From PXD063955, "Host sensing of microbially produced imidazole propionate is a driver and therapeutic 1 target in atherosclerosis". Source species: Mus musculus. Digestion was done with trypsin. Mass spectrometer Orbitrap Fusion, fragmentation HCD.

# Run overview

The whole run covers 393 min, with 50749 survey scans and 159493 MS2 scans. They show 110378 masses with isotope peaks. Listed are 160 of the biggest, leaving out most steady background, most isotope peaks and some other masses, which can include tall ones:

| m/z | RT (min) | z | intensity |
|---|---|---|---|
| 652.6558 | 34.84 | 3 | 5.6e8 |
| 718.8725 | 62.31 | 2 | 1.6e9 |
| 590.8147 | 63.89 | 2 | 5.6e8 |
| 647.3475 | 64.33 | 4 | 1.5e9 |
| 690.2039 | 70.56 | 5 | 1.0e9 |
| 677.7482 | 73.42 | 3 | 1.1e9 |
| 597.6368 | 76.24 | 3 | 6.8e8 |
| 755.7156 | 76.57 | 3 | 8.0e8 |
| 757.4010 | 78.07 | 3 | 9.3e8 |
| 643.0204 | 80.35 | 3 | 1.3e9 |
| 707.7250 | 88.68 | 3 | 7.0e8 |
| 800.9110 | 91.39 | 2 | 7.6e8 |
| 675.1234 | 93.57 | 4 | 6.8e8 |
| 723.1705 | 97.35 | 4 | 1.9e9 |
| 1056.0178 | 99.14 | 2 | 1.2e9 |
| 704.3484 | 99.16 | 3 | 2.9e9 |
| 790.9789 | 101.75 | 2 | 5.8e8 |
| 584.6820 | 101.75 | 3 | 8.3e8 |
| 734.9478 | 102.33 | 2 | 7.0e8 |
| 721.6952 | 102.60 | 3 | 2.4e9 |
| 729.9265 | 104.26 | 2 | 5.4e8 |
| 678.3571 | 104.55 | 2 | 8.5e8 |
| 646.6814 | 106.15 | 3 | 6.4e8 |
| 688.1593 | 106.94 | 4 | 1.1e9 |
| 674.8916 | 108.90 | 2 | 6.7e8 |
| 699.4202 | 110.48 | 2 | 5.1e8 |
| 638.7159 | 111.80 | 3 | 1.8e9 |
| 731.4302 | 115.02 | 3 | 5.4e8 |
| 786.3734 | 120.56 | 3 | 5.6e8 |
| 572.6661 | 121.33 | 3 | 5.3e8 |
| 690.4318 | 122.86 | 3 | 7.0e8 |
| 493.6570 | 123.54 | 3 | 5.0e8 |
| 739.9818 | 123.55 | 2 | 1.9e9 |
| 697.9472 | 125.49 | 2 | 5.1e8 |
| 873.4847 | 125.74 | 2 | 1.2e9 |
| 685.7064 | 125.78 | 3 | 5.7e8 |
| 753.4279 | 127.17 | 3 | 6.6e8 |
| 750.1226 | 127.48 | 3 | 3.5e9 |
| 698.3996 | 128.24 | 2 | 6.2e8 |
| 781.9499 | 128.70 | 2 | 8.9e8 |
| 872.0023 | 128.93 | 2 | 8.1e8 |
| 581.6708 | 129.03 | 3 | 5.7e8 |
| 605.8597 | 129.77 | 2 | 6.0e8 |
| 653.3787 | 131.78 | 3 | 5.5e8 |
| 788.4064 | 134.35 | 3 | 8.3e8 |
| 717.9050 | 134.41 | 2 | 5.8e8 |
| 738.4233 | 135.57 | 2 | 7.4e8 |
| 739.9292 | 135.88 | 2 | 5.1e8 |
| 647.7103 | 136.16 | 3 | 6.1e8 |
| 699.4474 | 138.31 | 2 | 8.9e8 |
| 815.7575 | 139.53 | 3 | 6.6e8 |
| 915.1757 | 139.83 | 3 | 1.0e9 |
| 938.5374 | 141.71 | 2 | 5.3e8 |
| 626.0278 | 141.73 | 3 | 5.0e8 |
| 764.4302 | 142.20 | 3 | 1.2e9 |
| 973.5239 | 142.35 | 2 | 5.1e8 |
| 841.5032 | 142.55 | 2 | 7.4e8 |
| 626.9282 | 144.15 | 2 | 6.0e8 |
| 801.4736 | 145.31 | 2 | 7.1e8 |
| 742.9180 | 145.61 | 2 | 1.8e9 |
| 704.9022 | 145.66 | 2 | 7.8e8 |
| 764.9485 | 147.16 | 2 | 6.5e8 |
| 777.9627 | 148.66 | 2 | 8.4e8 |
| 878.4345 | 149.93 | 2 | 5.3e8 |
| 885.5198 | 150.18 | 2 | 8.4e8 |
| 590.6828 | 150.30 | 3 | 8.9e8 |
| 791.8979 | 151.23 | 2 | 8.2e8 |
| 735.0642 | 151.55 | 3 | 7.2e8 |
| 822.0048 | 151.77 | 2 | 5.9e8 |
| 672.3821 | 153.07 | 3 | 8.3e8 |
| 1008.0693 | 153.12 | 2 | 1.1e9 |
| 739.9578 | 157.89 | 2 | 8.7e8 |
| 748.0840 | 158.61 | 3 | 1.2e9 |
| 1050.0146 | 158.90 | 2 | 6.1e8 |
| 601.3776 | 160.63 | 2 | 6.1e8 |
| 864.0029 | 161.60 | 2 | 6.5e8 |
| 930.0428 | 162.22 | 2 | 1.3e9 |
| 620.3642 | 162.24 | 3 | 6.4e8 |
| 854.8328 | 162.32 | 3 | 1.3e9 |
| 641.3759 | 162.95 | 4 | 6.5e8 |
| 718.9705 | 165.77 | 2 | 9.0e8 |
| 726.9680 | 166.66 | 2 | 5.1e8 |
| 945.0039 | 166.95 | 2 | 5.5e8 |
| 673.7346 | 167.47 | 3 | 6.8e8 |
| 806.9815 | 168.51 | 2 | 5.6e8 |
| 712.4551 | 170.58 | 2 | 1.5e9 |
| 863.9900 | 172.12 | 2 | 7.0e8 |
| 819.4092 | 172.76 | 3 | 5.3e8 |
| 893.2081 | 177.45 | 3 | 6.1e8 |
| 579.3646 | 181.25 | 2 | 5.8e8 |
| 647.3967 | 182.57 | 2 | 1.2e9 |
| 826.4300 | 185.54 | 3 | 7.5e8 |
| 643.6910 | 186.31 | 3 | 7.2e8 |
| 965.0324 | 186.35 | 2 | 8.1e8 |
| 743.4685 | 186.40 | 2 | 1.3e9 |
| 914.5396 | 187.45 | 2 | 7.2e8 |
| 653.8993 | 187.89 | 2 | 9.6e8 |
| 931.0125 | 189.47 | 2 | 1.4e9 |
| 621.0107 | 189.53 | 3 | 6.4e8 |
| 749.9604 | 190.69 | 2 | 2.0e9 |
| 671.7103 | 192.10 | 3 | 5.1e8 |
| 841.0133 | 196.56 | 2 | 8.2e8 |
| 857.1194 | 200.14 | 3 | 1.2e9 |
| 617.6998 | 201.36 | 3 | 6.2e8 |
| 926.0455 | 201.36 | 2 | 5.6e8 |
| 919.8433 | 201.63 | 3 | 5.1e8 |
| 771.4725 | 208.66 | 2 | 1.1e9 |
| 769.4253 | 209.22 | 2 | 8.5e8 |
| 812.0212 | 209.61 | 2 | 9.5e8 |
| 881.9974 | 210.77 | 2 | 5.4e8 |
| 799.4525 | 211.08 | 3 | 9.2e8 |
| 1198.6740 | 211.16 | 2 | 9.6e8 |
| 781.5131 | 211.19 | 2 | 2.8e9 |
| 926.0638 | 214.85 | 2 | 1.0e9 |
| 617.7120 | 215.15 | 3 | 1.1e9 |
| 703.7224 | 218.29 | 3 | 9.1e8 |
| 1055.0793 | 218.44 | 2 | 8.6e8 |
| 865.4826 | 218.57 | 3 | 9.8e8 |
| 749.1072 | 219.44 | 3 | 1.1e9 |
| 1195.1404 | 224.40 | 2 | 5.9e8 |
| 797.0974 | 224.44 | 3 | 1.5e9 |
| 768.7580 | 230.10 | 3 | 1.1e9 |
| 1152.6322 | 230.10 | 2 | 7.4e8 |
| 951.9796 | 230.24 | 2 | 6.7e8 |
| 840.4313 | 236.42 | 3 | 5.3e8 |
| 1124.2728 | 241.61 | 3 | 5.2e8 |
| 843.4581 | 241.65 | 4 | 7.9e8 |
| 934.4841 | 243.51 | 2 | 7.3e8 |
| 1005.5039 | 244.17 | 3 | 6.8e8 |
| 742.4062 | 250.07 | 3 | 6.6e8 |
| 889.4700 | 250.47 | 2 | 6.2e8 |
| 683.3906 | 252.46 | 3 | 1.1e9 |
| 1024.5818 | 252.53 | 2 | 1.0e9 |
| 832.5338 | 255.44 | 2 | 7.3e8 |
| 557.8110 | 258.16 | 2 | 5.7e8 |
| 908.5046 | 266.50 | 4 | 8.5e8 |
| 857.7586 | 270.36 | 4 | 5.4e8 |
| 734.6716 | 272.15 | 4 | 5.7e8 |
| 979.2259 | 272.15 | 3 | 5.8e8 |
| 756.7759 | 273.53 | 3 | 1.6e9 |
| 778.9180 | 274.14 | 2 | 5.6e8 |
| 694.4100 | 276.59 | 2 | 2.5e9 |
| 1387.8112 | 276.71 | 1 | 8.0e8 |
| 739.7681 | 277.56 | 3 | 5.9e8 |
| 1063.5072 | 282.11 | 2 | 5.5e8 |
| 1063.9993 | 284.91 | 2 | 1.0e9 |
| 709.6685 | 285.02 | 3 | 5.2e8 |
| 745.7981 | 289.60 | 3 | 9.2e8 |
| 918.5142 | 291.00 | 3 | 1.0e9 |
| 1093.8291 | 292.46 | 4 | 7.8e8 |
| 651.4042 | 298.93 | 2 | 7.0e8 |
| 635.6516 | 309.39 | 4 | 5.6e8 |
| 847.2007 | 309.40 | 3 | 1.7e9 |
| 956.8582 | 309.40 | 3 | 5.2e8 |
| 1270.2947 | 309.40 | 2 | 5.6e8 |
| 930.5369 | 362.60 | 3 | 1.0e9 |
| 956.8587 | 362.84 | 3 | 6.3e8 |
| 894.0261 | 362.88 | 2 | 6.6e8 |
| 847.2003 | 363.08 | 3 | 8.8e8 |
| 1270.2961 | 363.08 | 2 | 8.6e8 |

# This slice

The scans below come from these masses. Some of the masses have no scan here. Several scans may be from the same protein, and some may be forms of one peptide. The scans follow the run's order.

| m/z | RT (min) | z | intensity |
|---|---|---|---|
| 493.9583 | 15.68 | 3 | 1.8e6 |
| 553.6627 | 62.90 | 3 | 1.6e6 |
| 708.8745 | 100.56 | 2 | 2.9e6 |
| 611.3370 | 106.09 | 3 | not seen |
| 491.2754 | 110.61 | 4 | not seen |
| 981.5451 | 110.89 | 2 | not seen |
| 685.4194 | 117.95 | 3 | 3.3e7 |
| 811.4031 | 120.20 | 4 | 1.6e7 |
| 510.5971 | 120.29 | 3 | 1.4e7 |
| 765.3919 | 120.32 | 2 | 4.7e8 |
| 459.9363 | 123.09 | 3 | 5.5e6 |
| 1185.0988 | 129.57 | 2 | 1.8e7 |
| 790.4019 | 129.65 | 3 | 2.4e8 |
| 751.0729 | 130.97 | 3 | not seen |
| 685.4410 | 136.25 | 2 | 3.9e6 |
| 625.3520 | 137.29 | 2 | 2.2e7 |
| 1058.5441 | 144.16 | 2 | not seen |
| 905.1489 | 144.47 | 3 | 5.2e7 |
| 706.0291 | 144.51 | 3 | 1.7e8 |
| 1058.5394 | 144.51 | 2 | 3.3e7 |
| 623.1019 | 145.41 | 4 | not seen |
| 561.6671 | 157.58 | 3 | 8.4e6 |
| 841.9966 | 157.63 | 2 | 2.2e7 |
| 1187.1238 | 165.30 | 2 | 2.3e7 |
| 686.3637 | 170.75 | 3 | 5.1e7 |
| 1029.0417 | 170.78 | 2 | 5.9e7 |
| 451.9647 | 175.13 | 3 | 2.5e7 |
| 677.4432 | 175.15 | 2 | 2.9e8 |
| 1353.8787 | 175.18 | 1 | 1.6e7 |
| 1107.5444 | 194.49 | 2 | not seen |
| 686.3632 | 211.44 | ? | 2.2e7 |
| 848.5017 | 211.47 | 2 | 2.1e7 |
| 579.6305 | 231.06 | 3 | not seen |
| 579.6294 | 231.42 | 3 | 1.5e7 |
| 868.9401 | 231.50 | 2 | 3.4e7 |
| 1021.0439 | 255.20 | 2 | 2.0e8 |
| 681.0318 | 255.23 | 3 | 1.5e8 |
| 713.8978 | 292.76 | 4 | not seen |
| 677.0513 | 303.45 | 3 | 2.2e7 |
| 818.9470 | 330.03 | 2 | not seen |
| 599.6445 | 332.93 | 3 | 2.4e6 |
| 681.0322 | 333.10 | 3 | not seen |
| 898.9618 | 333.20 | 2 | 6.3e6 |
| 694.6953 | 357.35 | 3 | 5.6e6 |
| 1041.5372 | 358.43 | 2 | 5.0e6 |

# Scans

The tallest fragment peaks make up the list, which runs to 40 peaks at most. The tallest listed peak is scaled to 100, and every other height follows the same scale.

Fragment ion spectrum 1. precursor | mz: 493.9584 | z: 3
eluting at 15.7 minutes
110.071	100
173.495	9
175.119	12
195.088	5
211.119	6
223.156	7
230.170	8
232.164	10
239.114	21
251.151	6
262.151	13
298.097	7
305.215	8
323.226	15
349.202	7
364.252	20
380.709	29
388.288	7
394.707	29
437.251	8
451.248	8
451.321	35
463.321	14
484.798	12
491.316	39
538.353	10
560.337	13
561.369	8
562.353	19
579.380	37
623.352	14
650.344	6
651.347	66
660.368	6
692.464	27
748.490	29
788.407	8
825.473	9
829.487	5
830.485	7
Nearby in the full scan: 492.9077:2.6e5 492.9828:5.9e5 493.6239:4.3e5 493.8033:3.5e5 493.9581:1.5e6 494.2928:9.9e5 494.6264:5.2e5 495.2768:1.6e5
Peptide: [TMTpro]-SVC[Carbamidomethyl]HLQK[TMTpro], probability 0.99
Fragment annotation:
  110.071 imm(H)
  651.347 b_3
  491.316 b_2
  579.380 y_2
  451.321 y_1
  394.707 b_4++
  692.464 y_3
  364.252 a_1
  562.353 y_2-NH3
  463.321 a_2
  623.352 a_3
  451.248 b_5++
  788.407 b_4
  305.215 tag ion
  561.369 y_2-H2O
  223.156 HL-CO internal
  298.097 C[Carbamidomethyl]H internal
  251.151 HL internal

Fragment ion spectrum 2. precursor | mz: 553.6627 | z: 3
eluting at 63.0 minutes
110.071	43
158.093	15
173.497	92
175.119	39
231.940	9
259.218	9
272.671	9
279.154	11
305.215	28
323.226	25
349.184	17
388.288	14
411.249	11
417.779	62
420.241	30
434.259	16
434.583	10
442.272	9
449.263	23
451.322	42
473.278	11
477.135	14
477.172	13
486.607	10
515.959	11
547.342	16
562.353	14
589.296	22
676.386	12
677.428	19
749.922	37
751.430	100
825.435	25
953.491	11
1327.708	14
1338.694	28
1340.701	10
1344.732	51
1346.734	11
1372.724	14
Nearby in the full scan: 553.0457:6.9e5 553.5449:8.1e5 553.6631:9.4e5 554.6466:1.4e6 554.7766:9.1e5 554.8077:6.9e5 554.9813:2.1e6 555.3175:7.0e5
Peptide: [TMTpro]-ELYDAGVK[TMTpro]R, probability 0.75; another sequence or form, probability 0.25
Fragment annotation:
  417.779 y_5++
  175.119 y_1
  305.215 tag ion
  825.435 b_4
  434.259 b_1
  547.342 b_2
  158.093 y_1-NH3
  953.491 b_6

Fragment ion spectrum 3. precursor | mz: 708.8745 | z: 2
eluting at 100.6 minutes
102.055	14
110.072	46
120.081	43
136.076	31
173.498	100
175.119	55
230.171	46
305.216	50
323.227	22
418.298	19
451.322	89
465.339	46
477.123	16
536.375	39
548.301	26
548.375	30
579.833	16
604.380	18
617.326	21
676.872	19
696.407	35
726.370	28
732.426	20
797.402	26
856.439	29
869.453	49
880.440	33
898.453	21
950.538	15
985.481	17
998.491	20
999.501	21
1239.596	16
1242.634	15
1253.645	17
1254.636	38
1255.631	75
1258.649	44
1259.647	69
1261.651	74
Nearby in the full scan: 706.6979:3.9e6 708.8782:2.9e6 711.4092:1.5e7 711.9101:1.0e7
Peptide: [TMTpro]-QDIAFAYQ[Deamidated]R, probability 0.98
Fragment annotation:
  175.119 y_1
  305.216 tag ion
  869.453 y_7
  120.081 imm(F)
  136.076 imm(Y)
  548.301 b_2
  732.426 b_4
  1242.634 b_8
  950.538 b_6

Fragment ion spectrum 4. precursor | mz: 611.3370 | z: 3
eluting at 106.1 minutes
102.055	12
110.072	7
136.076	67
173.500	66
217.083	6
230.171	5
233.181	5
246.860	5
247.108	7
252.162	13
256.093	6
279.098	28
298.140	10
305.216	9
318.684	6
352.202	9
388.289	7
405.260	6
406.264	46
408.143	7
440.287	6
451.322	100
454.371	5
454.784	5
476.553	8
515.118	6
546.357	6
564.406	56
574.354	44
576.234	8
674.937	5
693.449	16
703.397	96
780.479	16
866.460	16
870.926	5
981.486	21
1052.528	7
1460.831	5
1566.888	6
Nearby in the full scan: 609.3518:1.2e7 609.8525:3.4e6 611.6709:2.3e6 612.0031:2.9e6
Peptide: [TMTpro]-TPAQ[Deamidated]YDASELK[TMTpro], probability 0.99
Fragment annotation:
  451.322 y_1
  703.397 b_4
  136.076 imm(Y)
  564.406 y_2
  406.264 b_1
  574.354 b_3
  279.098 YD internal
  981.486 b_6
  693.449 y_3
  866.460 b_5
  780.479 y_4
  102.055 imm(E)
  298.140 PAQ[Deamidated] internal
  305.216 tag ion
  576.234 PAQ[Deamidated]YD internal
  408.143 Q[Deamidated]YD internal
  1052.528 b_7
  217.083 SE internal
  546.357 a_3

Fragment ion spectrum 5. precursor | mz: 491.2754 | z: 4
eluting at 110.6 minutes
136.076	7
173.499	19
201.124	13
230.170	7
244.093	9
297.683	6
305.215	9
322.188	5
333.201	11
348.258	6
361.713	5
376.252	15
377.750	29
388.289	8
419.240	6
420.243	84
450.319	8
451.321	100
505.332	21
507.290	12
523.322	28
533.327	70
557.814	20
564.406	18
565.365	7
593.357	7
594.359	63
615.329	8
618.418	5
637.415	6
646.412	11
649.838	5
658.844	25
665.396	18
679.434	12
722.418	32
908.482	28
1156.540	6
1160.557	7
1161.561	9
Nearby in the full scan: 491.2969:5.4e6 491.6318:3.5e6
Peptide: [TMTpro]-DIISDTSGDFRK[TMTpro], probability 0.99
Fragment annotation:
  451.321 y_1
  420.243 b_1
  533.327 b_2
  377.750 y_3++
  658.844 y_9++
  505.332 a_2
  557.814 y_7++
  201.124 IS internal
  507.290 y_6++
  646.412 b_3
  305.215 tag ion
  615.329 y_8++
  649.838 y_9-H2O++
  618.418 a_3

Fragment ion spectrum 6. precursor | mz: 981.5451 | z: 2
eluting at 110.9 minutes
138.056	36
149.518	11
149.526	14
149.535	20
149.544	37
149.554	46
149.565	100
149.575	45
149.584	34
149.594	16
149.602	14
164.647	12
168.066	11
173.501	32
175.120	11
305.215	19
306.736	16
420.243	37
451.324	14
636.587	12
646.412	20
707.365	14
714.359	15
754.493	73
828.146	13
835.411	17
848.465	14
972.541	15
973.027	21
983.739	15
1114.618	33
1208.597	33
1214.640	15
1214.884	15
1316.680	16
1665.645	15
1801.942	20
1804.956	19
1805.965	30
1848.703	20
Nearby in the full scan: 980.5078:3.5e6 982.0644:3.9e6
The same neutral mass as scan 5, in a different charge state and at about the same time. Recurring here: scan 5's b_1, b_3 and y_1.
Peptide: [TMTpro]-DIISDTSGDFRK[TMTpro], probability 0.90
Fragment annotation:
  754.493 y_3
  420.243 b_1
  1208.597 b_9
  1114.618 y_7
  973.027 precursor-NH3++
  646.412 b_3
  305.215 tag ion
  1316.680 y_9
  972.541 precursor-H2O++
  451.324 y_1
  848.465 b_5

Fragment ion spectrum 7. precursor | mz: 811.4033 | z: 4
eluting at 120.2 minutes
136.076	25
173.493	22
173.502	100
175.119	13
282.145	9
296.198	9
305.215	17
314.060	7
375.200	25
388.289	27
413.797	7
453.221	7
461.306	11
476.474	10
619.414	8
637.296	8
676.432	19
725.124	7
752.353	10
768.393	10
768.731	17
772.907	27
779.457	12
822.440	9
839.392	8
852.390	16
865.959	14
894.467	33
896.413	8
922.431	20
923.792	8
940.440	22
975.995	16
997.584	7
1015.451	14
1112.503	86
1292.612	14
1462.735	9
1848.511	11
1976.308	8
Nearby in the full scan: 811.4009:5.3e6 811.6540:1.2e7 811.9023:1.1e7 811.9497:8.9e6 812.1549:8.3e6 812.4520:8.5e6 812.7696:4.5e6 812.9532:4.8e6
Peptide: LSLEGDHSTPPSAYGSVK[TMTpro]PYTNFDAER, probability 0.99
Fragment annotation:
  1112.503 y_9
  894.467 y_13++
  772.907 y_10++
  136.076 imm(Y)
  375.200 y_3
  940.440 b_9
  922.431 b_9-H2O
  676.432 GSVK[TMTpro] internal
  305.215 tag ion
  768.731 y_18+++ iso1
  852.390 y_7
  975.995 y_14++
  1015.451 y_8
  1292.612 b_13
  865.959 y_12++
  175.119 y_1
  752.353 b_7
  768.393 y_18+++
  282.145 PPS internal
  822.440 y_11++
  296.198 b_3-H2O
  839.392 b_8
  637.296 y_5
  619.414 SVK[TMTpro] internal

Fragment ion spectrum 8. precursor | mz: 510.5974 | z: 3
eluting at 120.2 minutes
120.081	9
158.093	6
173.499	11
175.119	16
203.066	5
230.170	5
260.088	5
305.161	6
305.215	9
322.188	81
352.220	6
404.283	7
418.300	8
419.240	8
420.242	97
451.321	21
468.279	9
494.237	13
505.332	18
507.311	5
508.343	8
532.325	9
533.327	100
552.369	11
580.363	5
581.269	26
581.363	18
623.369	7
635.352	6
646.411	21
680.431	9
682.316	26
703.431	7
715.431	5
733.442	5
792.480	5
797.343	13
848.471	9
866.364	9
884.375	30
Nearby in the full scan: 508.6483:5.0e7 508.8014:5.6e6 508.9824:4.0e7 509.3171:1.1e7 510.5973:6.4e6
Compared with scan 5, the neutral mass is about 432.30 Da lighter. Recurring here: scan 5's b_1, b_2 and b_3.
Peptide: [TMTpro]-DIISDTSGDFR, probability 0.99
Fragment annotation:
  533.327 b_2
  420.242 b_1
  322.188 y_2
  884.375 y_8
  581.269 y_5
  682.316 y_6
  646.411 b_3
  505.332 a_2
  175.119 y_1
  494.237 y_4
  797.343 y_7
  120.081 imm(F)
  866.364 y_8-H2O
  848.471 b_5
  305.215 tag ion
  305.161 y_2-NH3
  158.093 y_1-NH3
  715.431 b_4-H2O
  733.442 b_4
  203.066 SD internal
  260.088 SGD internal

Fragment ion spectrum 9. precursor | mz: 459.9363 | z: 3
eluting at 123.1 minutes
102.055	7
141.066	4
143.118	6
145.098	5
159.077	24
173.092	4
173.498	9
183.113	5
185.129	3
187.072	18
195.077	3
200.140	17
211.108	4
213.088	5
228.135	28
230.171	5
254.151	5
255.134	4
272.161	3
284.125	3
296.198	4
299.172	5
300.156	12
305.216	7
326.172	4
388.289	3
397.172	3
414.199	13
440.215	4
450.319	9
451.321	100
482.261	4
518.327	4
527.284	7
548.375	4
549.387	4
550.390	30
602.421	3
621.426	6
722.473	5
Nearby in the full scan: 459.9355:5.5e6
Peptide: DALNIETAVK[TMTpro], probability 0.99
Fragment annotation:
  451.321 y_1
  550.390 y_2
  228.135 LN internal
  159.077 a_2
  187.072 b_2
  200.140 LN-CO internal
  414.199 b_4
  300.156 b_3
  102.055 imm(E)
  527.284 b_5
  305.216 tag ion
  621.426 y_3
  145.098 TA-CO internal
  299.172 ALN internal
  722.473 y_4
  173.092 TA internal
  185.129 AL internal
  397.172 b_4-NH3
  272.161 a_3

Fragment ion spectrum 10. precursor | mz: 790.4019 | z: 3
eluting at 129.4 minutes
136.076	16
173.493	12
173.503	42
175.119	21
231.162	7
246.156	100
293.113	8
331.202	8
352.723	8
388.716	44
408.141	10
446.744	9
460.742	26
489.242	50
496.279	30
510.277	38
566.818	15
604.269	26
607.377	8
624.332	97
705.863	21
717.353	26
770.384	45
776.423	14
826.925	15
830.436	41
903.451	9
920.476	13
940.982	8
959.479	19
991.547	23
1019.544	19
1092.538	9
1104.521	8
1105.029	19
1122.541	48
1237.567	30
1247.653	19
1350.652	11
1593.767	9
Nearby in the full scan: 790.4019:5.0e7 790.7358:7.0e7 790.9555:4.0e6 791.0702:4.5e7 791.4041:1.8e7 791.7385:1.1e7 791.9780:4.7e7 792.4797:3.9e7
Peptide: [TMTpro]-RAEDGSVIDYELIDQDAR, probability 0.99
Fragment annotation:
  246.156 y_2
  624.332 b_9++
  489.242 y_4
  1122.541 y_9
  770.384 b_11++
  388.716 b_4++
  830.436 y_7
  510.277 b_7++
  1237.567 y_10
  604.269 y_5
  717.353 y_6
  460.742 b_6++
  991.547 a_7
  705.863 b_10++
  175.119 y_1
  959.479 y_8
  1019.544 b_7
  1247.653 b_9
  136.076 imm(Y)
  826.925 b_12++
  566.818 b_8++
  776.423 b_4
  920.476 b_6
  1350.652 y_11
  408.141 DYE internal
  1593.767 y_14
  903.451 b_6-NH3
  940.982 b_14++
  331.202 b_3++
  293.113 YE internal
  231.162 b_1++

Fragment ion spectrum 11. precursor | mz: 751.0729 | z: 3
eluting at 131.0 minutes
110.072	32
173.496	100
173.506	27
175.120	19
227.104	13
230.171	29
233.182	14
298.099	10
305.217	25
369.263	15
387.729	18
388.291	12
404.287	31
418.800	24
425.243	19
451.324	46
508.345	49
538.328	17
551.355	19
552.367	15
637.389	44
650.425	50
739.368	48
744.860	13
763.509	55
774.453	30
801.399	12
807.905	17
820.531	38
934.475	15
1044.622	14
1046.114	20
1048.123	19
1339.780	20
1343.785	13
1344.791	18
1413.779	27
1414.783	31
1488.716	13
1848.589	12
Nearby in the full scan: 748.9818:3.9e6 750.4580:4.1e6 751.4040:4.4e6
Peptide: [TMTpro]-VFVLGPEAEAC[Carbamidomethyl]HEGK[TMTpro], probability 0.99
Fragment annotation:
  763.509 b_4
  650.425 b_3
  508.345 y_2
  451.324 y_1
  637.389 y_3
  820.531 b_5
  110.072 imm(H)
  404.287 b_1
  774.453 y_4
  305.217 tag ion
  551.355 b_2
  387.729 y_4++
  934.475 y_5
  227.104 PE internal
  744.860 y_11++
  1488.716 y_11
  801.399 y_12++
  298.099 C[Carbamidomethyl]H internal

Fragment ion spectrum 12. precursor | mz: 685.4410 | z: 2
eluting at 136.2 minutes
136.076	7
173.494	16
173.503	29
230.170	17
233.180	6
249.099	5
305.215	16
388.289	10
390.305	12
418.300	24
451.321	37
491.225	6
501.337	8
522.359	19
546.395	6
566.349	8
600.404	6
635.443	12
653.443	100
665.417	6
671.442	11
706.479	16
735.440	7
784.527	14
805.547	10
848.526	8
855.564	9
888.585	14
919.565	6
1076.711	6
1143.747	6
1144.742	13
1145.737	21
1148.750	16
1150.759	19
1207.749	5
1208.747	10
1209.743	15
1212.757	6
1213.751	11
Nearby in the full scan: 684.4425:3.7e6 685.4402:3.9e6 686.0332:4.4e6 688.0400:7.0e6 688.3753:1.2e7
Peptide: [TMTpro]-LM[Oxidation]VALAK[TMTpro], probability 0.99
Fragment annotation:
  653.443 precursor-CH4SO++
  451.321 y_1
  418.300 b_1
  522.359 y_2
  305.215 tag ion
  706.479 y_4
  888.585 y_6-CH4SO
  784.527 b_5-CH4SO
  390.305 a_1
  635.443 y_3
  671.442 b_4-CH4SO
  805.547 y_5
  855.564 b_6-CH4SO
  501.337 b_2-CH4SO
  848.526 b_5
  735.440 b_4
  600.404 b_3-CH4SO
  919.565 b_6

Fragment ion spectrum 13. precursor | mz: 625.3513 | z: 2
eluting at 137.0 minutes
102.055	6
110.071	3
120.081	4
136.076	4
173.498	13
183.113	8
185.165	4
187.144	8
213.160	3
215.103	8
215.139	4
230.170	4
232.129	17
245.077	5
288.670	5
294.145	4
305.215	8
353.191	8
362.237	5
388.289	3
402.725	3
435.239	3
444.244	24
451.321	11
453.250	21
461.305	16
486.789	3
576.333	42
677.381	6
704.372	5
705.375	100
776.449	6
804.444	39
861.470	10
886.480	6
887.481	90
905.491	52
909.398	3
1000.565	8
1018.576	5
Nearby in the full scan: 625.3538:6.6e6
Peptide: [TMTpro]-GVDEVTIVN, probability 0.99
Fragment annotation:
  705.375 b_4
  887.481 b_6-H2O
  905.491 b_6
  576.333 b_3
  804.444 b_5
  232.129 y_2
  461.305 b_2
  1000.565 b_7-H2O
  215.103 y_2-NH3
  305.215 tag ion
  187.144 TI-CO internal
  776.449 a_5
  677.381 a_4
  102.055 imm(E)
  1018.576 b_7
  245.077 DE internal
  362.237 b_1
  215.139 TI internal
  185.165 IV-CO internal
  213.160 IV internal

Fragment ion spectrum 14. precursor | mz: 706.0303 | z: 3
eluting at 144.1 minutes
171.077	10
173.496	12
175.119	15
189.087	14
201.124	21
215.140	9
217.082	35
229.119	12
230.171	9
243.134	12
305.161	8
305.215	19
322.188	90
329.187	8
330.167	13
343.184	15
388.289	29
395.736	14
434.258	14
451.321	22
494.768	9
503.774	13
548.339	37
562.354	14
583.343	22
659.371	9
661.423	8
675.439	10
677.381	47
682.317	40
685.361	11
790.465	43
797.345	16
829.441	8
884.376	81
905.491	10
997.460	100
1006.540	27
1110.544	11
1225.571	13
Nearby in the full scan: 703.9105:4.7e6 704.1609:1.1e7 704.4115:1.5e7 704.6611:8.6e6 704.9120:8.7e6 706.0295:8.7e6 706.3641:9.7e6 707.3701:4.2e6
Relative to scan 8, the neutral mass is about 586.30 Da heavier. The peaks in common include scan 8's y_1, y_2, y_6, y_7 and y_8. Shifted by that mass: that scan's b_1 to 1006.540 (b_6 here).
Peptide: TDLEK[TMTpro]DIISDTSGDFR, probability 0.99
Fragment annotation:
  997.460 y_9
  322.188 y_2
  884.376 y_8
  677.381 EK[TMTpro]D internal
  790.465 DLEK[TMTpro] internal
  682.317 y_6
  548.339 K[TMTpro]D internal
  217.082 b_2
  1006.540 b_6
  201.124 IS internal
  305.215 tag ion
  797.345 y_7
  175.119 y_1
  189.087 a_2
  562.354 EK[TMTpro] internal
  503.774 b_6++
  1225.571 y_11
  330.167 b_3
  243.134 LE internal
  229.119 DL internal
  1110.544 y_10
  675.439 LEK[TMTpro] internal
  215.140 LE-CO internal
  494.768 b_6-H2O++
  659.371 EK[TMTpro]D-H2O internal
  829.441 y_12++
  661.423 K[TMTpro]DI internal
  305.161 y_2-NH3

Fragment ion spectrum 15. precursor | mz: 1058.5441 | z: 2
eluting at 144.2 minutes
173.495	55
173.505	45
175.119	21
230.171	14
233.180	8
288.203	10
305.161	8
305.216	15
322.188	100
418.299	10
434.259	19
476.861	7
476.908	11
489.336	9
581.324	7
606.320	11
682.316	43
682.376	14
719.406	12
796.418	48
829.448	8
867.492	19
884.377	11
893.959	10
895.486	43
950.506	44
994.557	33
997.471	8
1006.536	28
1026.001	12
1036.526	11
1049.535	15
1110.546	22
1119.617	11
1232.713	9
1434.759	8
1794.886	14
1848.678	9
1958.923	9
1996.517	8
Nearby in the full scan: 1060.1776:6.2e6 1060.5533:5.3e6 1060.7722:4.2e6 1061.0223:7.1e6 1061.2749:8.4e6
The same neutral mass as scan 14, in a different charge state and at about the same time. Recurring here: that scan's b_6, y_1, y_2, y_6, y_8, y_9, y_10 and y_12++.
Peptide: TDLEK[TMTpro]DIISDTSGDFR, probability 0.99
Fragment annotation:
  322.188 y_2
  950.506 y_14++
  682.316 y_6
  1006.536 b_6
  1110.546 y_10
  175.119 y_1
  305.216 tag ion
  1049.535 precursor-H2O++
  1794.886 b_14
  1119.617 b_7
  884.377 y_8
  893.959 y_13++
  1232.713 b_8
  1434.759 b_10
  305.161 y_2-NH3
  829.448 y_12++
  997.471 y_9

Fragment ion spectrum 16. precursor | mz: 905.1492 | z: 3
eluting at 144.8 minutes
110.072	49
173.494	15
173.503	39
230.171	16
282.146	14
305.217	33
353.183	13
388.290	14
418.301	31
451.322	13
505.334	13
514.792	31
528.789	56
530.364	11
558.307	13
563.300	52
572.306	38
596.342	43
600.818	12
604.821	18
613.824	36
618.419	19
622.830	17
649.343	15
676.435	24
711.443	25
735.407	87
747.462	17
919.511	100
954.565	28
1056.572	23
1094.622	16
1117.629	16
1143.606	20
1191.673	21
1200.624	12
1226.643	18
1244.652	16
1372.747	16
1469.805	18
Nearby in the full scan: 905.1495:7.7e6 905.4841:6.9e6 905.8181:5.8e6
Peptide: [TMTpro]-LSLEGDHSTPPSAYGSVK[TMTpro]PY, probability 0.99
Fragment annotation:
  919.511 b_6
  735.407 y_11++
  528.789 b_7++
  563.300 b_8-H2O++
  110.072 imm(H)
  572.306 b_8++
  613.824 b_9-H2O++
  305.217 tag ion
  418.301 b_1
  954.565 y_6
  711.443 y_3
  676.435 GSVK[TMTpro] internal
  1056.572 b_7
  1143.606 b_8
  618.419 b_3
  1469.805 y_11
  1226.643 b_9-H2O
  747.462 b_4
  622.830 b_9++
  1117.629 y_7
  1244.652 b_9
  1372.747 y_10
  282.146 PPS internal
  505.334 b_2
  353.183 PPSA internal
  530.364 K[TMTpro]P internal

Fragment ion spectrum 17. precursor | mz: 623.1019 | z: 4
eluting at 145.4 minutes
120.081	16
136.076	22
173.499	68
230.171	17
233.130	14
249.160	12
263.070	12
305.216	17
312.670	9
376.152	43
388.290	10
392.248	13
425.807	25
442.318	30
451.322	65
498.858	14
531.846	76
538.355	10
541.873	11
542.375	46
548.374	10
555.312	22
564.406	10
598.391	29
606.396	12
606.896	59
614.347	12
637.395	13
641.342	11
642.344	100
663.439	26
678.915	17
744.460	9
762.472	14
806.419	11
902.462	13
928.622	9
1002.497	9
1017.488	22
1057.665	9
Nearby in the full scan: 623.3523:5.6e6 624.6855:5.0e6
Peptide: [TMTpro]-SYSPYDM[Oxidation]LESIK[TMTpro]K[TMTpro], probability 0.99
Fragment annotation:
  642.344 b_3
  451.322 y_1
  606.896 y_5++
  542.375 y_4++
  376.152 PYD internal
  442.318 y_2++
  663.439 y_6++
  555.312 b_2
  136.076 imm(Y)
  1017.488 b_6
  305.216 tag ion
  762.472 ESIK[TMTpro] internal
  498.858 y_3++
  902.462 b_5
  392.248 b_1
  614.347 a_3
  263.070 DM[Oxidation] internal

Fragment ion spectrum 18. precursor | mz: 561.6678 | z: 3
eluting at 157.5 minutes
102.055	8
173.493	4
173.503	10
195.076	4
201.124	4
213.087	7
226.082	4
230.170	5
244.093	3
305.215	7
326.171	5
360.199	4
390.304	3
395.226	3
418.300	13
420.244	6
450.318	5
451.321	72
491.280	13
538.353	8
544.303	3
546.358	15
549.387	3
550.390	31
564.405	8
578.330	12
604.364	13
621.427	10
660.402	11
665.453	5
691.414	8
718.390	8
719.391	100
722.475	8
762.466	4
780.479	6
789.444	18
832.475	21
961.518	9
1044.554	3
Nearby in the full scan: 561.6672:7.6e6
Compared with scan 9, the neutral mass is about 305.19 Da heavier. The peaks in common include that scan's y_1, y_2, y_3 and y_4. Shifted by that mass: that scan's b_4 to 719.391, b_5 to 832.475.
Peptide: [TMTpro]-DALN[Deamidated]IETAVK[TMTpro], probability 0.99
Fragment annotation:
  719.391 b_4
  451.321 y_1
  550.390 y_2
  832.475 b_5
  604.364 b_3
  491.280 b_2
  621.427 y_3
  961.518 b_6
  722.475 y_4
  102.055 imm(E)
  305.215 tag ion
  420.244 b_1
  1044.554 b_7-H2O

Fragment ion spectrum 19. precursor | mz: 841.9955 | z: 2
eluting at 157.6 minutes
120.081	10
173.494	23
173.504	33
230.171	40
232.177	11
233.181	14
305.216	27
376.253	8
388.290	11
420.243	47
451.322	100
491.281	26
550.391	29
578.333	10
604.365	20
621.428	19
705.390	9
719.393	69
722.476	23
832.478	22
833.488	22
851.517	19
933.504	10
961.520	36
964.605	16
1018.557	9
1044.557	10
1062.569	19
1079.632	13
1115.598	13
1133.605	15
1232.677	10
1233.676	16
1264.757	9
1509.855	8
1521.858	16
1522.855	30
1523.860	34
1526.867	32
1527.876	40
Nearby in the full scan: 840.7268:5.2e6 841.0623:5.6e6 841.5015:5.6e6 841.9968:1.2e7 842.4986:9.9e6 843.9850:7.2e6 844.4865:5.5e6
Same neutral mass as scan 18, at another charge and at about the same time. Shared peaks include scan 18's b_3, b_4, b_5, b_6, y_1, y_2, y_3 and y_4.
Peptide: [TMTpro]-DALN[Deamidated]IETAVK[TMTpro], probability 0.99
Fragment annotation:
  451.322 y_1
  719.393 b_4
  420.243 b_1
  961.520 b_6
  550.391 y_2
  305.216 tag ion
  491.281 b_2
  722.476 y_4
  833.488 precursor-NH3++
  832.478 b_5
  604.365 b_3
  621.428 y_3
  851.517 y_5
  1062.569 b_7
  964.605 y_6
  1133.605 b_8
  1115.598 b_8-H2O
  1079.632 y_7
  1232.677 b_9
  1044.557 b_7-H2O

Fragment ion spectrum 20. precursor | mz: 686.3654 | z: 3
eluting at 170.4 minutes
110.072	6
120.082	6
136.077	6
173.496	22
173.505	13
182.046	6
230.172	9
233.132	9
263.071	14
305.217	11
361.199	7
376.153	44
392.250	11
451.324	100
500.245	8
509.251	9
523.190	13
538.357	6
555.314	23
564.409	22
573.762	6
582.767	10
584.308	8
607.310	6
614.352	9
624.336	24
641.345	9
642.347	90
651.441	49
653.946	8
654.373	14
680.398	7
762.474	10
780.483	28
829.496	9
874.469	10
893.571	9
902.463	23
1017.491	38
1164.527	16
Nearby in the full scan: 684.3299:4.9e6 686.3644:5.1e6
Against scan 17, this peptide measures about 432.30 Da lighter. The peaks in common include that scan's b_1, b_2, b_3, b_5, b_6 and y_1.
Peptide: [TMTpro]-SYSPYDM[Oxidation]LESIK[TMTpro], probability 0.99
Fragment annotation:
  451.324 y_1
  642.347 b_3
  651.441 y_3
  376.153 PYD internal
  1017.491 b_6
  780.483 y_4
  624.336 b_3-H2O
  902.463 b_5
  555.314 b_2
  564.409 y_2
  1164.527 b_7
  263.071 DM[Oxidation] internal
  523.190 PYDM[Oxidation] internal
  392.250 b_1
  305.217 tag ion
  874.469 a_5
  762.474 y_4-H2O
  893.571 y_5
  614.352 a_3
  136.077 imm(Y)

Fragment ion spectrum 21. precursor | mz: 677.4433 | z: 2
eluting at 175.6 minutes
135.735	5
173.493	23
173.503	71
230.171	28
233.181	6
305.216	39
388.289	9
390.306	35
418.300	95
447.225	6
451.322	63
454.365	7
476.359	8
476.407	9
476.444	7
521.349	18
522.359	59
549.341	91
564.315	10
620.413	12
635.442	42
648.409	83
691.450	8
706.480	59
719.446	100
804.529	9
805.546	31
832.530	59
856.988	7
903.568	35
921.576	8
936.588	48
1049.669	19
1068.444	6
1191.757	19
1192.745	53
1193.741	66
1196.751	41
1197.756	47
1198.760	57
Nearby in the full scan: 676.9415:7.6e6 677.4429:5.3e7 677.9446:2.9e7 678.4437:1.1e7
Compared with scan 12, the neutral mass is about 16.00 Da lighter. Recurring here: scan 12's b_1, y_1, y_2, y_3, y_4 and y_5. Moved by the same mass: that scan's b_4 to 719.446, b_5 to 832.530, b_6 to 903.568.
Peptide: [TMTpro]-LMVALAK[TMTpro], probability 0.99
Fragment annotation:
  719.446 b_4
  418.300 b_1
  549.341 b_2
  648.409 b_3
  451.322 y_1
  706.480 y_4
  832.530 b_5
  522.359 y_2
  936.588 y_6
  635.442 y_3
  305.216 tag ion
  903.568 b_6
  390.306 a_1
  805.546 y_5
  521.349 a_2
  620.413 a_3
  691.450 a_4

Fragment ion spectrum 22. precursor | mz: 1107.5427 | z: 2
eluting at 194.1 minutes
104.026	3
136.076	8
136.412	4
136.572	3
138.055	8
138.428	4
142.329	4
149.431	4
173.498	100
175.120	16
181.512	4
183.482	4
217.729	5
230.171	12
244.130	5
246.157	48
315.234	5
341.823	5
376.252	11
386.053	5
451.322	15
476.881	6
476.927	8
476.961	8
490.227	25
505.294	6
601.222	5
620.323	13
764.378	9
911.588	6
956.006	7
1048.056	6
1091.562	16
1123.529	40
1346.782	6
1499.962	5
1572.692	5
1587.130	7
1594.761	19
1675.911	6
Peptide: [TMTpro]-AEDGSVIDYELIDQ[Deamidated]DAR, probability 0.98
Fragment annotation:
  246.157 y_2
  1123.529 y_9
  490.227 y_4
  1594.761 y_14
  1091.562 b_8
  175.120 y_1
  620.323 b_3
  376.252 b_1
  764.378 b_5
  136.076 imm(Y)
  505.294 b_2
  244.130 GSV internal

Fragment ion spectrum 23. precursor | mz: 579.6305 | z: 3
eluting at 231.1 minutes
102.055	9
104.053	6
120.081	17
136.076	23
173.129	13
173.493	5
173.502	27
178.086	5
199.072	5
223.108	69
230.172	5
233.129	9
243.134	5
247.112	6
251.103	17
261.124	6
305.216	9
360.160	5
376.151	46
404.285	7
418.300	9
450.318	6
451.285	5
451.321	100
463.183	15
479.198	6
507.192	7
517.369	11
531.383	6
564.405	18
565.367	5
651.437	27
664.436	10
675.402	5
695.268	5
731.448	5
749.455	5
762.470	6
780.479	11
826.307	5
Compared with scan 20, this peptide measures about 320.20 Da lighter. Shared peaks include that scan's y_1, y_2, y_3 and y_4.
Peptide: SYSPYDMLESIK[TMTpro], probability 0.90
Fragment annotation:
  451.321 y_1
  223.108 a_2
  376.151 PYD internal
  651.437 y_3
  136.076 imm(Y)
  564.405 y_2
  251.103 b_2
  463.183 SPYD internal
  780.479 y_4
  233.129 PY-CO internal
  102.055 imm(E)
  305.216 tag ion
  507.192 PYDM internal
  261.124 PY internal
  762.470 y_4-H2O
  104.053 imm(M)
  360.160 DML internal
  826.307 b_7-H2O
  243.134 LE internal
  695.268 b_6-H2O

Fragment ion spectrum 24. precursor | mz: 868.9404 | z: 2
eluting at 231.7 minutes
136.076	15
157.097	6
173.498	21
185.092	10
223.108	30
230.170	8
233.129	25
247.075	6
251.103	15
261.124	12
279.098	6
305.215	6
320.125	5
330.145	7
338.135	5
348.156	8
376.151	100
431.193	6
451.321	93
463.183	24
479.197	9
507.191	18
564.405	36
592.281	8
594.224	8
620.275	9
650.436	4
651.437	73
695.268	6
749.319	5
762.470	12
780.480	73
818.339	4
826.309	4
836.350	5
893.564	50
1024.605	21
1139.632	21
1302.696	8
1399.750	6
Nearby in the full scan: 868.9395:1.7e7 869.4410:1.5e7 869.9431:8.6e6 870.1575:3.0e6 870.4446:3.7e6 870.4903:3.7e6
Same neutral mass as scan 23, in a different charge state. The peaks in common include that scan's b_2, y_1, y_2, y_3 and y_4.
Peptide: SYSPYDMLESIK[TMTpro], probability 0.99
Fragment annotation:
  376.151 PYD internal
  451.321 y_1
  651.437 y_3
  780.480 y_4
  893.564 y_5
  564.405 y_2
  223.108 a_2
  233.129 PY-CO internal
  463.183 SPYD internal
  1024.605 y_6
  1139.632 y_7
  507.191 PYDM internal
  251.103 b_2
  136.076 imm(Y)
  762.470 y_4-H2O
  261.124 PY internal
  185.092 SP internal
  620.275 PYDML internal
  348.156 YSP internal
  1302.696 y_8
  330.145 YSP-H2O internal
  1399.750 y_9
  695.268 b_6-H2O
  247.075 DM internal
  157.097 SP-CO internal
  305.215 tag ion
  279.098 YD internal
  320.125 b_3-H2O
  749.319 PYDMLE internal
  338.135 b_3
  826.309 b_7-H2O

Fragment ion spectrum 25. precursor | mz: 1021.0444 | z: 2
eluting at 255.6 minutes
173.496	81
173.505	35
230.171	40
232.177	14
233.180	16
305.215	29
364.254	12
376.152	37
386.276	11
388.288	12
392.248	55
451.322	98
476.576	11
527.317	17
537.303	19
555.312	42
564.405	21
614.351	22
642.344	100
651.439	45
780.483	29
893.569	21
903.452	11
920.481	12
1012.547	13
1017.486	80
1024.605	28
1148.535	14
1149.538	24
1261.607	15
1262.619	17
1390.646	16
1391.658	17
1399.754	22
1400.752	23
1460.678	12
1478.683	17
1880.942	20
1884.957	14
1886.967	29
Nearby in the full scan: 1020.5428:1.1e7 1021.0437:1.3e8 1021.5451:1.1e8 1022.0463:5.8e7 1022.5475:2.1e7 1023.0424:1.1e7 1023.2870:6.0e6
Against scan 23, this peptide measures about 304.20 Da heavier. Shared peaks include scan 23's y_1, y_2, y_3 and y_4. Shifted by that mass: that scan's b_2 to 555.312.
Peptide: [TMTpro]-SYSPYDMLESIK[TMTpro], probability 0.99
Fragment annotation:
  642.344 b_3
  451.322 y_1
  1017.486 b_6
  392.248 b_1
  651.439 y_3
  555.312 b_2
  376.152 PYD internal
  305.215 tag ion
  780.483 y_4
  1024.605 y_6
  1400.752 y_9 iso1
  1399.754 y_9
  614.351 a_3
  564.405 y_2
  893.569 y_5
  537.303 b_2-H2O
  1262.619 b_8 iso1
  1391.658 b_9 iso1
  527.317 a_2
  1390.646 b_9
  1261.607 b_8
  1148.535 b_7
  364.254 a_1

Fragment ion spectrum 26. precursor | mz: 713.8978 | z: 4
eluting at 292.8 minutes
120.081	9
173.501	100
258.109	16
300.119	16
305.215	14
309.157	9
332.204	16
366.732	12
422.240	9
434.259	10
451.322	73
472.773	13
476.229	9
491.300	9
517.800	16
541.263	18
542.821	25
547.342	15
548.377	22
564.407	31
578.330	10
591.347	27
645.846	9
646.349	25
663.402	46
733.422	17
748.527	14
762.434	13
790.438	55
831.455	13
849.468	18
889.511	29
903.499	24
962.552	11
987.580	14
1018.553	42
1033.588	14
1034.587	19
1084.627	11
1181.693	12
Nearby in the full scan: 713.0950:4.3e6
Peptide: [TMTpro]-EIWGVEPSDLQIPPPNLPK[TMTpro]D, probability 0.99
Fragment annotation:
  790.438 b_4
  663.402 y_3
  1018.553 b_6
  889.511 b_5
  591.347 y_8++
  542.821 y_7++
  541.263 PSDLQ internal
  733.422 b_3
  332.204 y_3++
  300.119 PSD internal
  547.342 b_2
  987.580 y_6
  305.215 tag ion
  1181.693 y_8
  1084.627 y_7
  434.259 b_1
  422.240 PPNL internal
  309.157 PPN internal

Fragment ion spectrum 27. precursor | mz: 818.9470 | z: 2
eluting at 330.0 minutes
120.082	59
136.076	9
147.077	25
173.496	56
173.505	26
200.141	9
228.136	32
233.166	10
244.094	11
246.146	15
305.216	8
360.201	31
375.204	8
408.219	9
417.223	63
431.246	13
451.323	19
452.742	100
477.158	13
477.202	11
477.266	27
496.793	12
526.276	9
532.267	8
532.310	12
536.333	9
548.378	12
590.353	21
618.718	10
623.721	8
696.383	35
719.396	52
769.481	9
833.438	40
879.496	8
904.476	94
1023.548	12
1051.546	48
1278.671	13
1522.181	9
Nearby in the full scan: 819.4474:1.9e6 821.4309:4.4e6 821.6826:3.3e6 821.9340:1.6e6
Peptide: [TMTpro]-GDLENAFLNLVQ, probability 0.99
Fragment annotation:
  904.476 b_6
  120.082 imm(F)
  719.396 b_4
  1051.546 b_7
  833.438 b_5
  228.136 y_2-H2O
  477.266 b_2
  147.077 y_1
  590.353 b_3
  246.146 y_2
  1278.671 b_9
  1023.548 a_7
  244.094 EN internal
  305.216 tag ion
  375.204 FLN internal

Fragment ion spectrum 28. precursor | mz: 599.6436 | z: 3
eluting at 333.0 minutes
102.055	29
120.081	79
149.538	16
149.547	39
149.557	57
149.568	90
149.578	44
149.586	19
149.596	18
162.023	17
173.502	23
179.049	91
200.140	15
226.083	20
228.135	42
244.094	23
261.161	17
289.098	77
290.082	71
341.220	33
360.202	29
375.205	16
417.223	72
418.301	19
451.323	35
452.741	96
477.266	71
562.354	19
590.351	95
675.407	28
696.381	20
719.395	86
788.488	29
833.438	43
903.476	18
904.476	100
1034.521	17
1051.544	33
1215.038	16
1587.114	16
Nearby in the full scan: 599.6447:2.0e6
Against scan 27, the neutral mass is about 160.03 Da heavier. The peaks in common include that scan's b_2, b_3, b_4, b_5, b_6 and b_7.
Peptide: [TMTpro]-GDLENAFLNLVQC[Carbamidomethyl], probability 0.99
Fragment annotation:
  904.476 b_6
  590.351 b_3
  179.049 y_1
  719.395 b_4
  120.081 imm(F)
  289.098 y_2-H2O
  477.266 b_2
  290.082 y_2-NH3
  833.438 b_5
  228.135 LN internal
  341.220 LNL internal
  1051.544 b_7
  102.055 imm(E)
  244.094 EN internal
  226.083 EN-H2O internal
  562.354 a_3
  1034.521 b_7-NH3
  261.161 FL internal
  375.205 FLN internal
  200.140 LN-CO internal

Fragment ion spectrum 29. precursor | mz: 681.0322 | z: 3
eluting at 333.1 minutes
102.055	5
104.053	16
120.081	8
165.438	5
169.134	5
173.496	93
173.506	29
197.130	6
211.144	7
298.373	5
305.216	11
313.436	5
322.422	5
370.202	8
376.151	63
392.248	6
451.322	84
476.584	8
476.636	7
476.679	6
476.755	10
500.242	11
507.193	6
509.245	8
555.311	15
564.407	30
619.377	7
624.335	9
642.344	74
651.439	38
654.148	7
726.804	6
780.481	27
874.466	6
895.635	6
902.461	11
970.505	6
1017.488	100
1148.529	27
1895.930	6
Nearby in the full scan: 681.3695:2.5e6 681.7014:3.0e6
Same neutral mass as scan 25, in a different charge state, but 77 min later. Recurring here: that scan's b_2, b_3, b_6, b_7, y_1, y_2, y_3 and y_4.
Peptide: [TMTpro]-SYSPYDMLESIK[TMTpro], probability 0.99
Fragment annotation:
  1017.488 b_6
  451.322 y_1
  642.344 b_3
  376.151 PYD internal
  651.439 y_3
  564.407 y_2
  780.481 y_4
  1148.529 b_7
  104.053 imm(M)
  555.311 b_2
  305.216 tag ion
  902.461 b_5
  624.335 b_3-H2O
  507.193 PYDM internal
  874.466 a_5
  392.248 b_1
  102.055 imm(E)

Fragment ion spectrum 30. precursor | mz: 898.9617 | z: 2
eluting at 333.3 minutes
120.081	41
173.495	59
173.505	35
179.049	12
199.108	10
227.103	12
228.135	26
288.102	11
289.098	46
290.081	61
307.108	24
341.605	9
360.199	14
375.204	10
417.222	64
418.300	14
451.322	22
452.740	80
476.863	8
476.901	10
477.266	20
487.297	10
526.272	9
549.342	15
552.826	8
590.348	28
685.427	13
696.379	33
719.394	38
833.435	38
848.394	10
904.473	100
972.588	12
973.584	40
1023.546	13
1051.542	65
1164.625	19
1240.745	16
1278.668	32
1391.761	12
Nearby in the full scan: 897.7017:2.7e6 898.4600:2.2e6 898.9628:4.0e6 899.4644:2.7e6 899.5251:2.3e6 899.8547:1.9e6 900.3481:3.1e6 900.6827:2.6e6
The same neutral mass as scan 28, in a different charge state and at about the same time. The peaks in common include scan 28's b_2, b_3, b_4, b_5, b_6, b_7 and y_1.
Peptide: [TMTpro]-GDLENAFLNLVQC[Carbamidomethyl], probability 0.99
Fragment annotation:
  904.473 b_6
  1051.542 b_7
  290.081 y_2-NH3
  289.098 y_2-H2O
  120.081 imm(F)
  719.394 b_4
  833.435 b_5
  1278.668 b_9
  590.348 b_3
  228.135 LN internal
  307.108 y_2
  477.266 b_2
  1164.625 b_8
  1023.546 a_7
  1391.761 b_10
  179.049 y_1
  375.204 FLN internal

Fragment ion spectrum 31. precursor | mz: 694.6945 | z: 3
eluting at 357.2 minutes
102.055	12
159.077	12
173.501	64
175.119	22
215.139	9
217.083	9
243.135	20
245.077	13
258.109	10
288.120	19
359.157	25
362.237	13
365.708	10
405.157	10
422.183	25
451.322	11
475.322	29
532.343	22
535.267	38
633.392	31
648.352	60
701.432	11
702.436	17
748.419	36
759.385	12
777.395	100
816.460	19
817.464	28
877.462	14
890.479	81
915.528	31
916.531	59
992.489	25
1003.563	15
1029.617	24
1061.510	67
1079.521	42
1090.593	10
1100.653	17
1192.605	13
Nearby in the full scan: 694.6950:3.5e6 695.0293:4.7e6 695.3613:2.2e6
Peptide: [TMTpro]-GLGTDEDSLIEIIC[Carbamidomethyl]SR, probability 0.99
Fragment annotation:
  777.395 y_6
  890.479 y_7
  1061.510 b_8-H2O
  648.352 y_5
  1079.521 b_8
  535.267 y_4
  748.419 b_5
  633.392 b_4
  475.322 b_2
  422.183 y_3
  992.489 b_7
  175.119 y_1
  532.343 b_3
  243.135 IE internal
  1003.563 y_8
  877.462 b_6
  245.077 DE internal
  1192.605 b_9
  362.237 b_1
  159.077 GT internal
  102.055 imm(E)
  759.385 y_6-H2O
  1090.593 y_9
  405.157 y_3-NH3
  217.083 TD internal
  215.139 IE-CO internal

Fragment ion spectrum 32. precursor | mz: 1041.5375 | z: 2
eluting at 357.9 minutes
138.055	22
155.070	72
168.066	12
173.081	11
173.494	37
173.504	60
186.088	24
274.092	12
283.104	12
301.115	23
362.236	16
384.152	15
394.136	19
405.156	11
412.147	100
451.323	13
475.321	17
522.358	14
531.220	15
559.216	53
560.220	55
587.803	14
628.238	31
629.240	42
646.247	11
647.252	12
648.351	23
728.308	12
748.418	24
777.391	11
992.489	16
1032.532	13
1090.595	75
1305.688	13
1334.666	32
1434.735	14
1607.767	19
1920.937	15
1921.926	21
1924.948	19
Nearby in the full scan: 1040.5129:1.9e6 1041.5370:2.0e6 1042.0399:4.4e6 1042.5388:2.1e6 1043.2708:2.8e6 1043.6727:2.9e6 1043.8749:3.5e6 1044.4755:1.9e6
Same neutral mass as scan 31, in a different charge state. The peaks in common include scan 31's b_1, b_2, b_5, b_7, y_5, y_6 and y_9.
Peptide: [TMTpro]-GLGTDEDSLIEIIC[Carbamidomethyl]SR, probability 0.90
Fragment annotation:
  1090.595 y_9
  1334.666 y_11
  748.418 b_5
  648.351 y_5
  1607.767 y_14
  475.321 b_2
  992.489 b_7
  362.236 b_1
  1434.735 b_11
  1305.688 b_10
  1032.532 precursor-H2O++
  405.156 y_3-NH3
  777.391 y_6

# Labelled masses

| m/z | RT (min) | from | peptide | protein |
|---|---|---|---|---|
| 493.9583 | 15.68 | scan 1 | [TMTpro]-SVC[Carbamidomethyl]HLQK[TMTpro] | Anxa2 |
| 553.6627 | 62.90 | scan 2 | [TMTpro]-ELYDAGVK[TMTpro]R (uncertain) | Anxa2, if the peptide is right |
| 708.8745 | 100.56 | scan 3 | [TMTpro]-QDIAFAYQ[Deamidated]R | Anxa2 |
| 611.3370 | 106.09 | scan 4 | [TMTpro]-TPAQ[Deamidated]YDASELK[TMTpro] | Anxa2 |
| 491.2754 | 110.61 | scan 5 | [TMTpro]-DIISDTSGDFRK[TMTpro] | Anxa2 |
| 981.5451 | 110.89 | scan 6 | [TMTpro]-DIISDTSGDFRK[TMTpro] | Anxa2 |
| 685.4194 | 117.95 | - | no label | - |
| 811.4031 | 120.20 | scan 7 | LSLEGDHSTPPSAYGSVK[TMTpro]PYTNFDAER | Anxa2 |
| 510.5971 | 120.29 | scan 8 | [TMTpro]-DIISDTSGDFR | Anxa2 |
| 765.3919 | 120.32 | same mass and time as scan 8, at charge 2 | [TMTpro]-DIISDTSGDFR | Anxa2 |
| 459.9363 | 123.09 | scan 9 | DALNIETAVK[TMTpro] | Anxa2 |
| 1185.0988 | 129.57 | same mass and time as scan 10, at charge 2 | [TMTpro]-RAEDGSVIDYELIDQDAR | Anxa2 |
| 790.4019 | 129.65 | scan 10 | [TMTpro]-RAEDGSVIDYELIDQDAR | Anxa2 |
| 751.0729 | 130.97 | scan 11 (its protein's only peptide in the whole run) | [TMTpro]-VFVLGPEAEAC[Carbamidomethyl]HEGK[TMTpro] | Scaf1 (rests on one peptide) |
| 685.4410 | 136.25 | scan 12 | [TMTpro]-LM[Oxidation]VALAK[TMTpro] | Anxa2 |
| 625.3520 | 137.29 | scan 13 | [TMTpro]-GVDEVTIVN | Anxa2 |
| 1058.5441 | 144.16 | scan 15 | TDLEK[TMTpro]DIISDTSGDFR | Anxa2 |
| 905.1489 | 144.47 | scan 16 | [TMTpro]-LSLEGDHSTPPSAYGSVK[TMTpro]PY | Anxa2 |
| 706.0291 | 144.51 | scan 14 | TDLEK[TMTpro]DIISDTSGDFR | Anxa2 |
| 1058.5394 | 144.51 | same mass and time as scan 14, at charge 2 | TDLEK[TMTpro]DIISDTSGDFR | Anxa2 |
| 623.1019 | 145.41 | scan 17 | [TMTpro]-SYSPYDM[Oxidation]LESIK[TMTpro]K[TMTpro] | Anxa2 |
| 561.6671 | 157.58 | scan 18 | [TMTpro]-DALN[Deamidated]IETAVK[TMTpro] | Anxa2 |
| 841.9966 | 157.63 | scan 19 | [TMTpro]-DALN[Deamidated]IETAVK[TMTpro] | Anxa2 |
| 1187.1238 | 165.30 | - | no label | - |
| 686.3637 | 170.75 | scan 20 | [TMTpro]-SYSPYDM[Oxidation]LESIK[TMTpro] | Anxa2 |
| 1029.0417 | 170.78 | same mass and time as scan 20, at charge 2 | [TMTpro]-SYSPYDM[Oxidation]LESIK[TMTpro] | Anxa2 |
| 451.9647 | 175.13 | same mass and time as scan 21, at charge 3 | [TMTpro]-LMVALAK[TMTpro] | Anxa2 |
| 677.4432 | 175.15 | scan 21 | [TMTpro]-LMVALAK[TMTpro] | Anxa2 |
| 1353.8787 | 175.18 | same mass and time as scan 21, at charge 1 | [TMTpro]-LMVALAK[TMTpro] | Anxa2 |
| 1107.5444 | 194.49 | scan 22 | [TMTpro]-AEDGSVIDYELIDQ[Deamidated]DAR | Anxa2 |
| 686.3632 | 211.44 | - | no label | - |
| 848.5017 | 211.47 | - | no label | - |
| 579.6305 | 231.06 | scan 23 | SYSPYDMLESIK[TMTpro] | Anxa2 |
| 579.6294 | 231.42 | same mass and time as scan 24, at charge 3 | SYSPYDMLESIK[TMTpro] | Anxa2 |
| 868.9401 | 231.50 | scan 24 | SYSPYDMLESIK[TMTpro] | Anxa2 |
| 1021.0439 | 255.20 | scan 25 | [TMTpro]-SYSPYDMLESIK[TMTpro] | Anxa2 |
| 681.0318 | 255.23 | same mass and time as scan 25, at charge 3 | [TMTpro]-SYSPYDMLESIK[TMTpro] | Anxa2 |
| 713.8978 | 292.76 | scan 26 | [TMTpro]-EIWGVEPSDLQIPPPNLPK[TMTpro]D | Pygb |
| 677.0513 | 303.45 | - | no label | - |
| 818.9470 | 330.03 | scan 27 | [TMTpro]-GDLENAFLNLVQ | Anxa2 |
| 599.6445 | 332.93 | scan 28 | [TMTpro]-GDLENAFLNLVQC[Carbamidomethyl] | Anxa2 |
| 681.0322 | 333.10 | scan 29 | [TMTpro]-SYSPYDMLESIK[TMTpro] | Anxa2 |
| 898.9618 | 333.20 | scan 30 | [TMTpro]-GDLENAFLNLVQC[Carbamidomethyl] | Anxa2 |
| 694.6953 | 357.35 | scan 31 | [TMTpro]-GLGTDEDSLIEIIC[Carbamidomethyl]SR | Anxa2 |
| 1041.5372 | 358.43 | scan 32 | [TMTpro]-GLGTDEDSLIEIIC[Carbamidomethyl]SR | Anxa2 |

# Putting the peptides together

- Scans 1, 3, 4, 5, 6, 7, 8, 9, 10, 12, 13, 14, 15, 16, 17, 18, 19, 20, 21, 22, 23, 24, 25, 27, 28, 29, 30, 31 and 32: 18 peptides of Annexin A2 (Anxa2, P07356). These scans cover residues 11-47, 50-58, 69-77, 105-115, 120-135, 153-176, 179-196, 221-227, 234-246 and 250-262 of its 339 residues. Scan 2 may belong here too.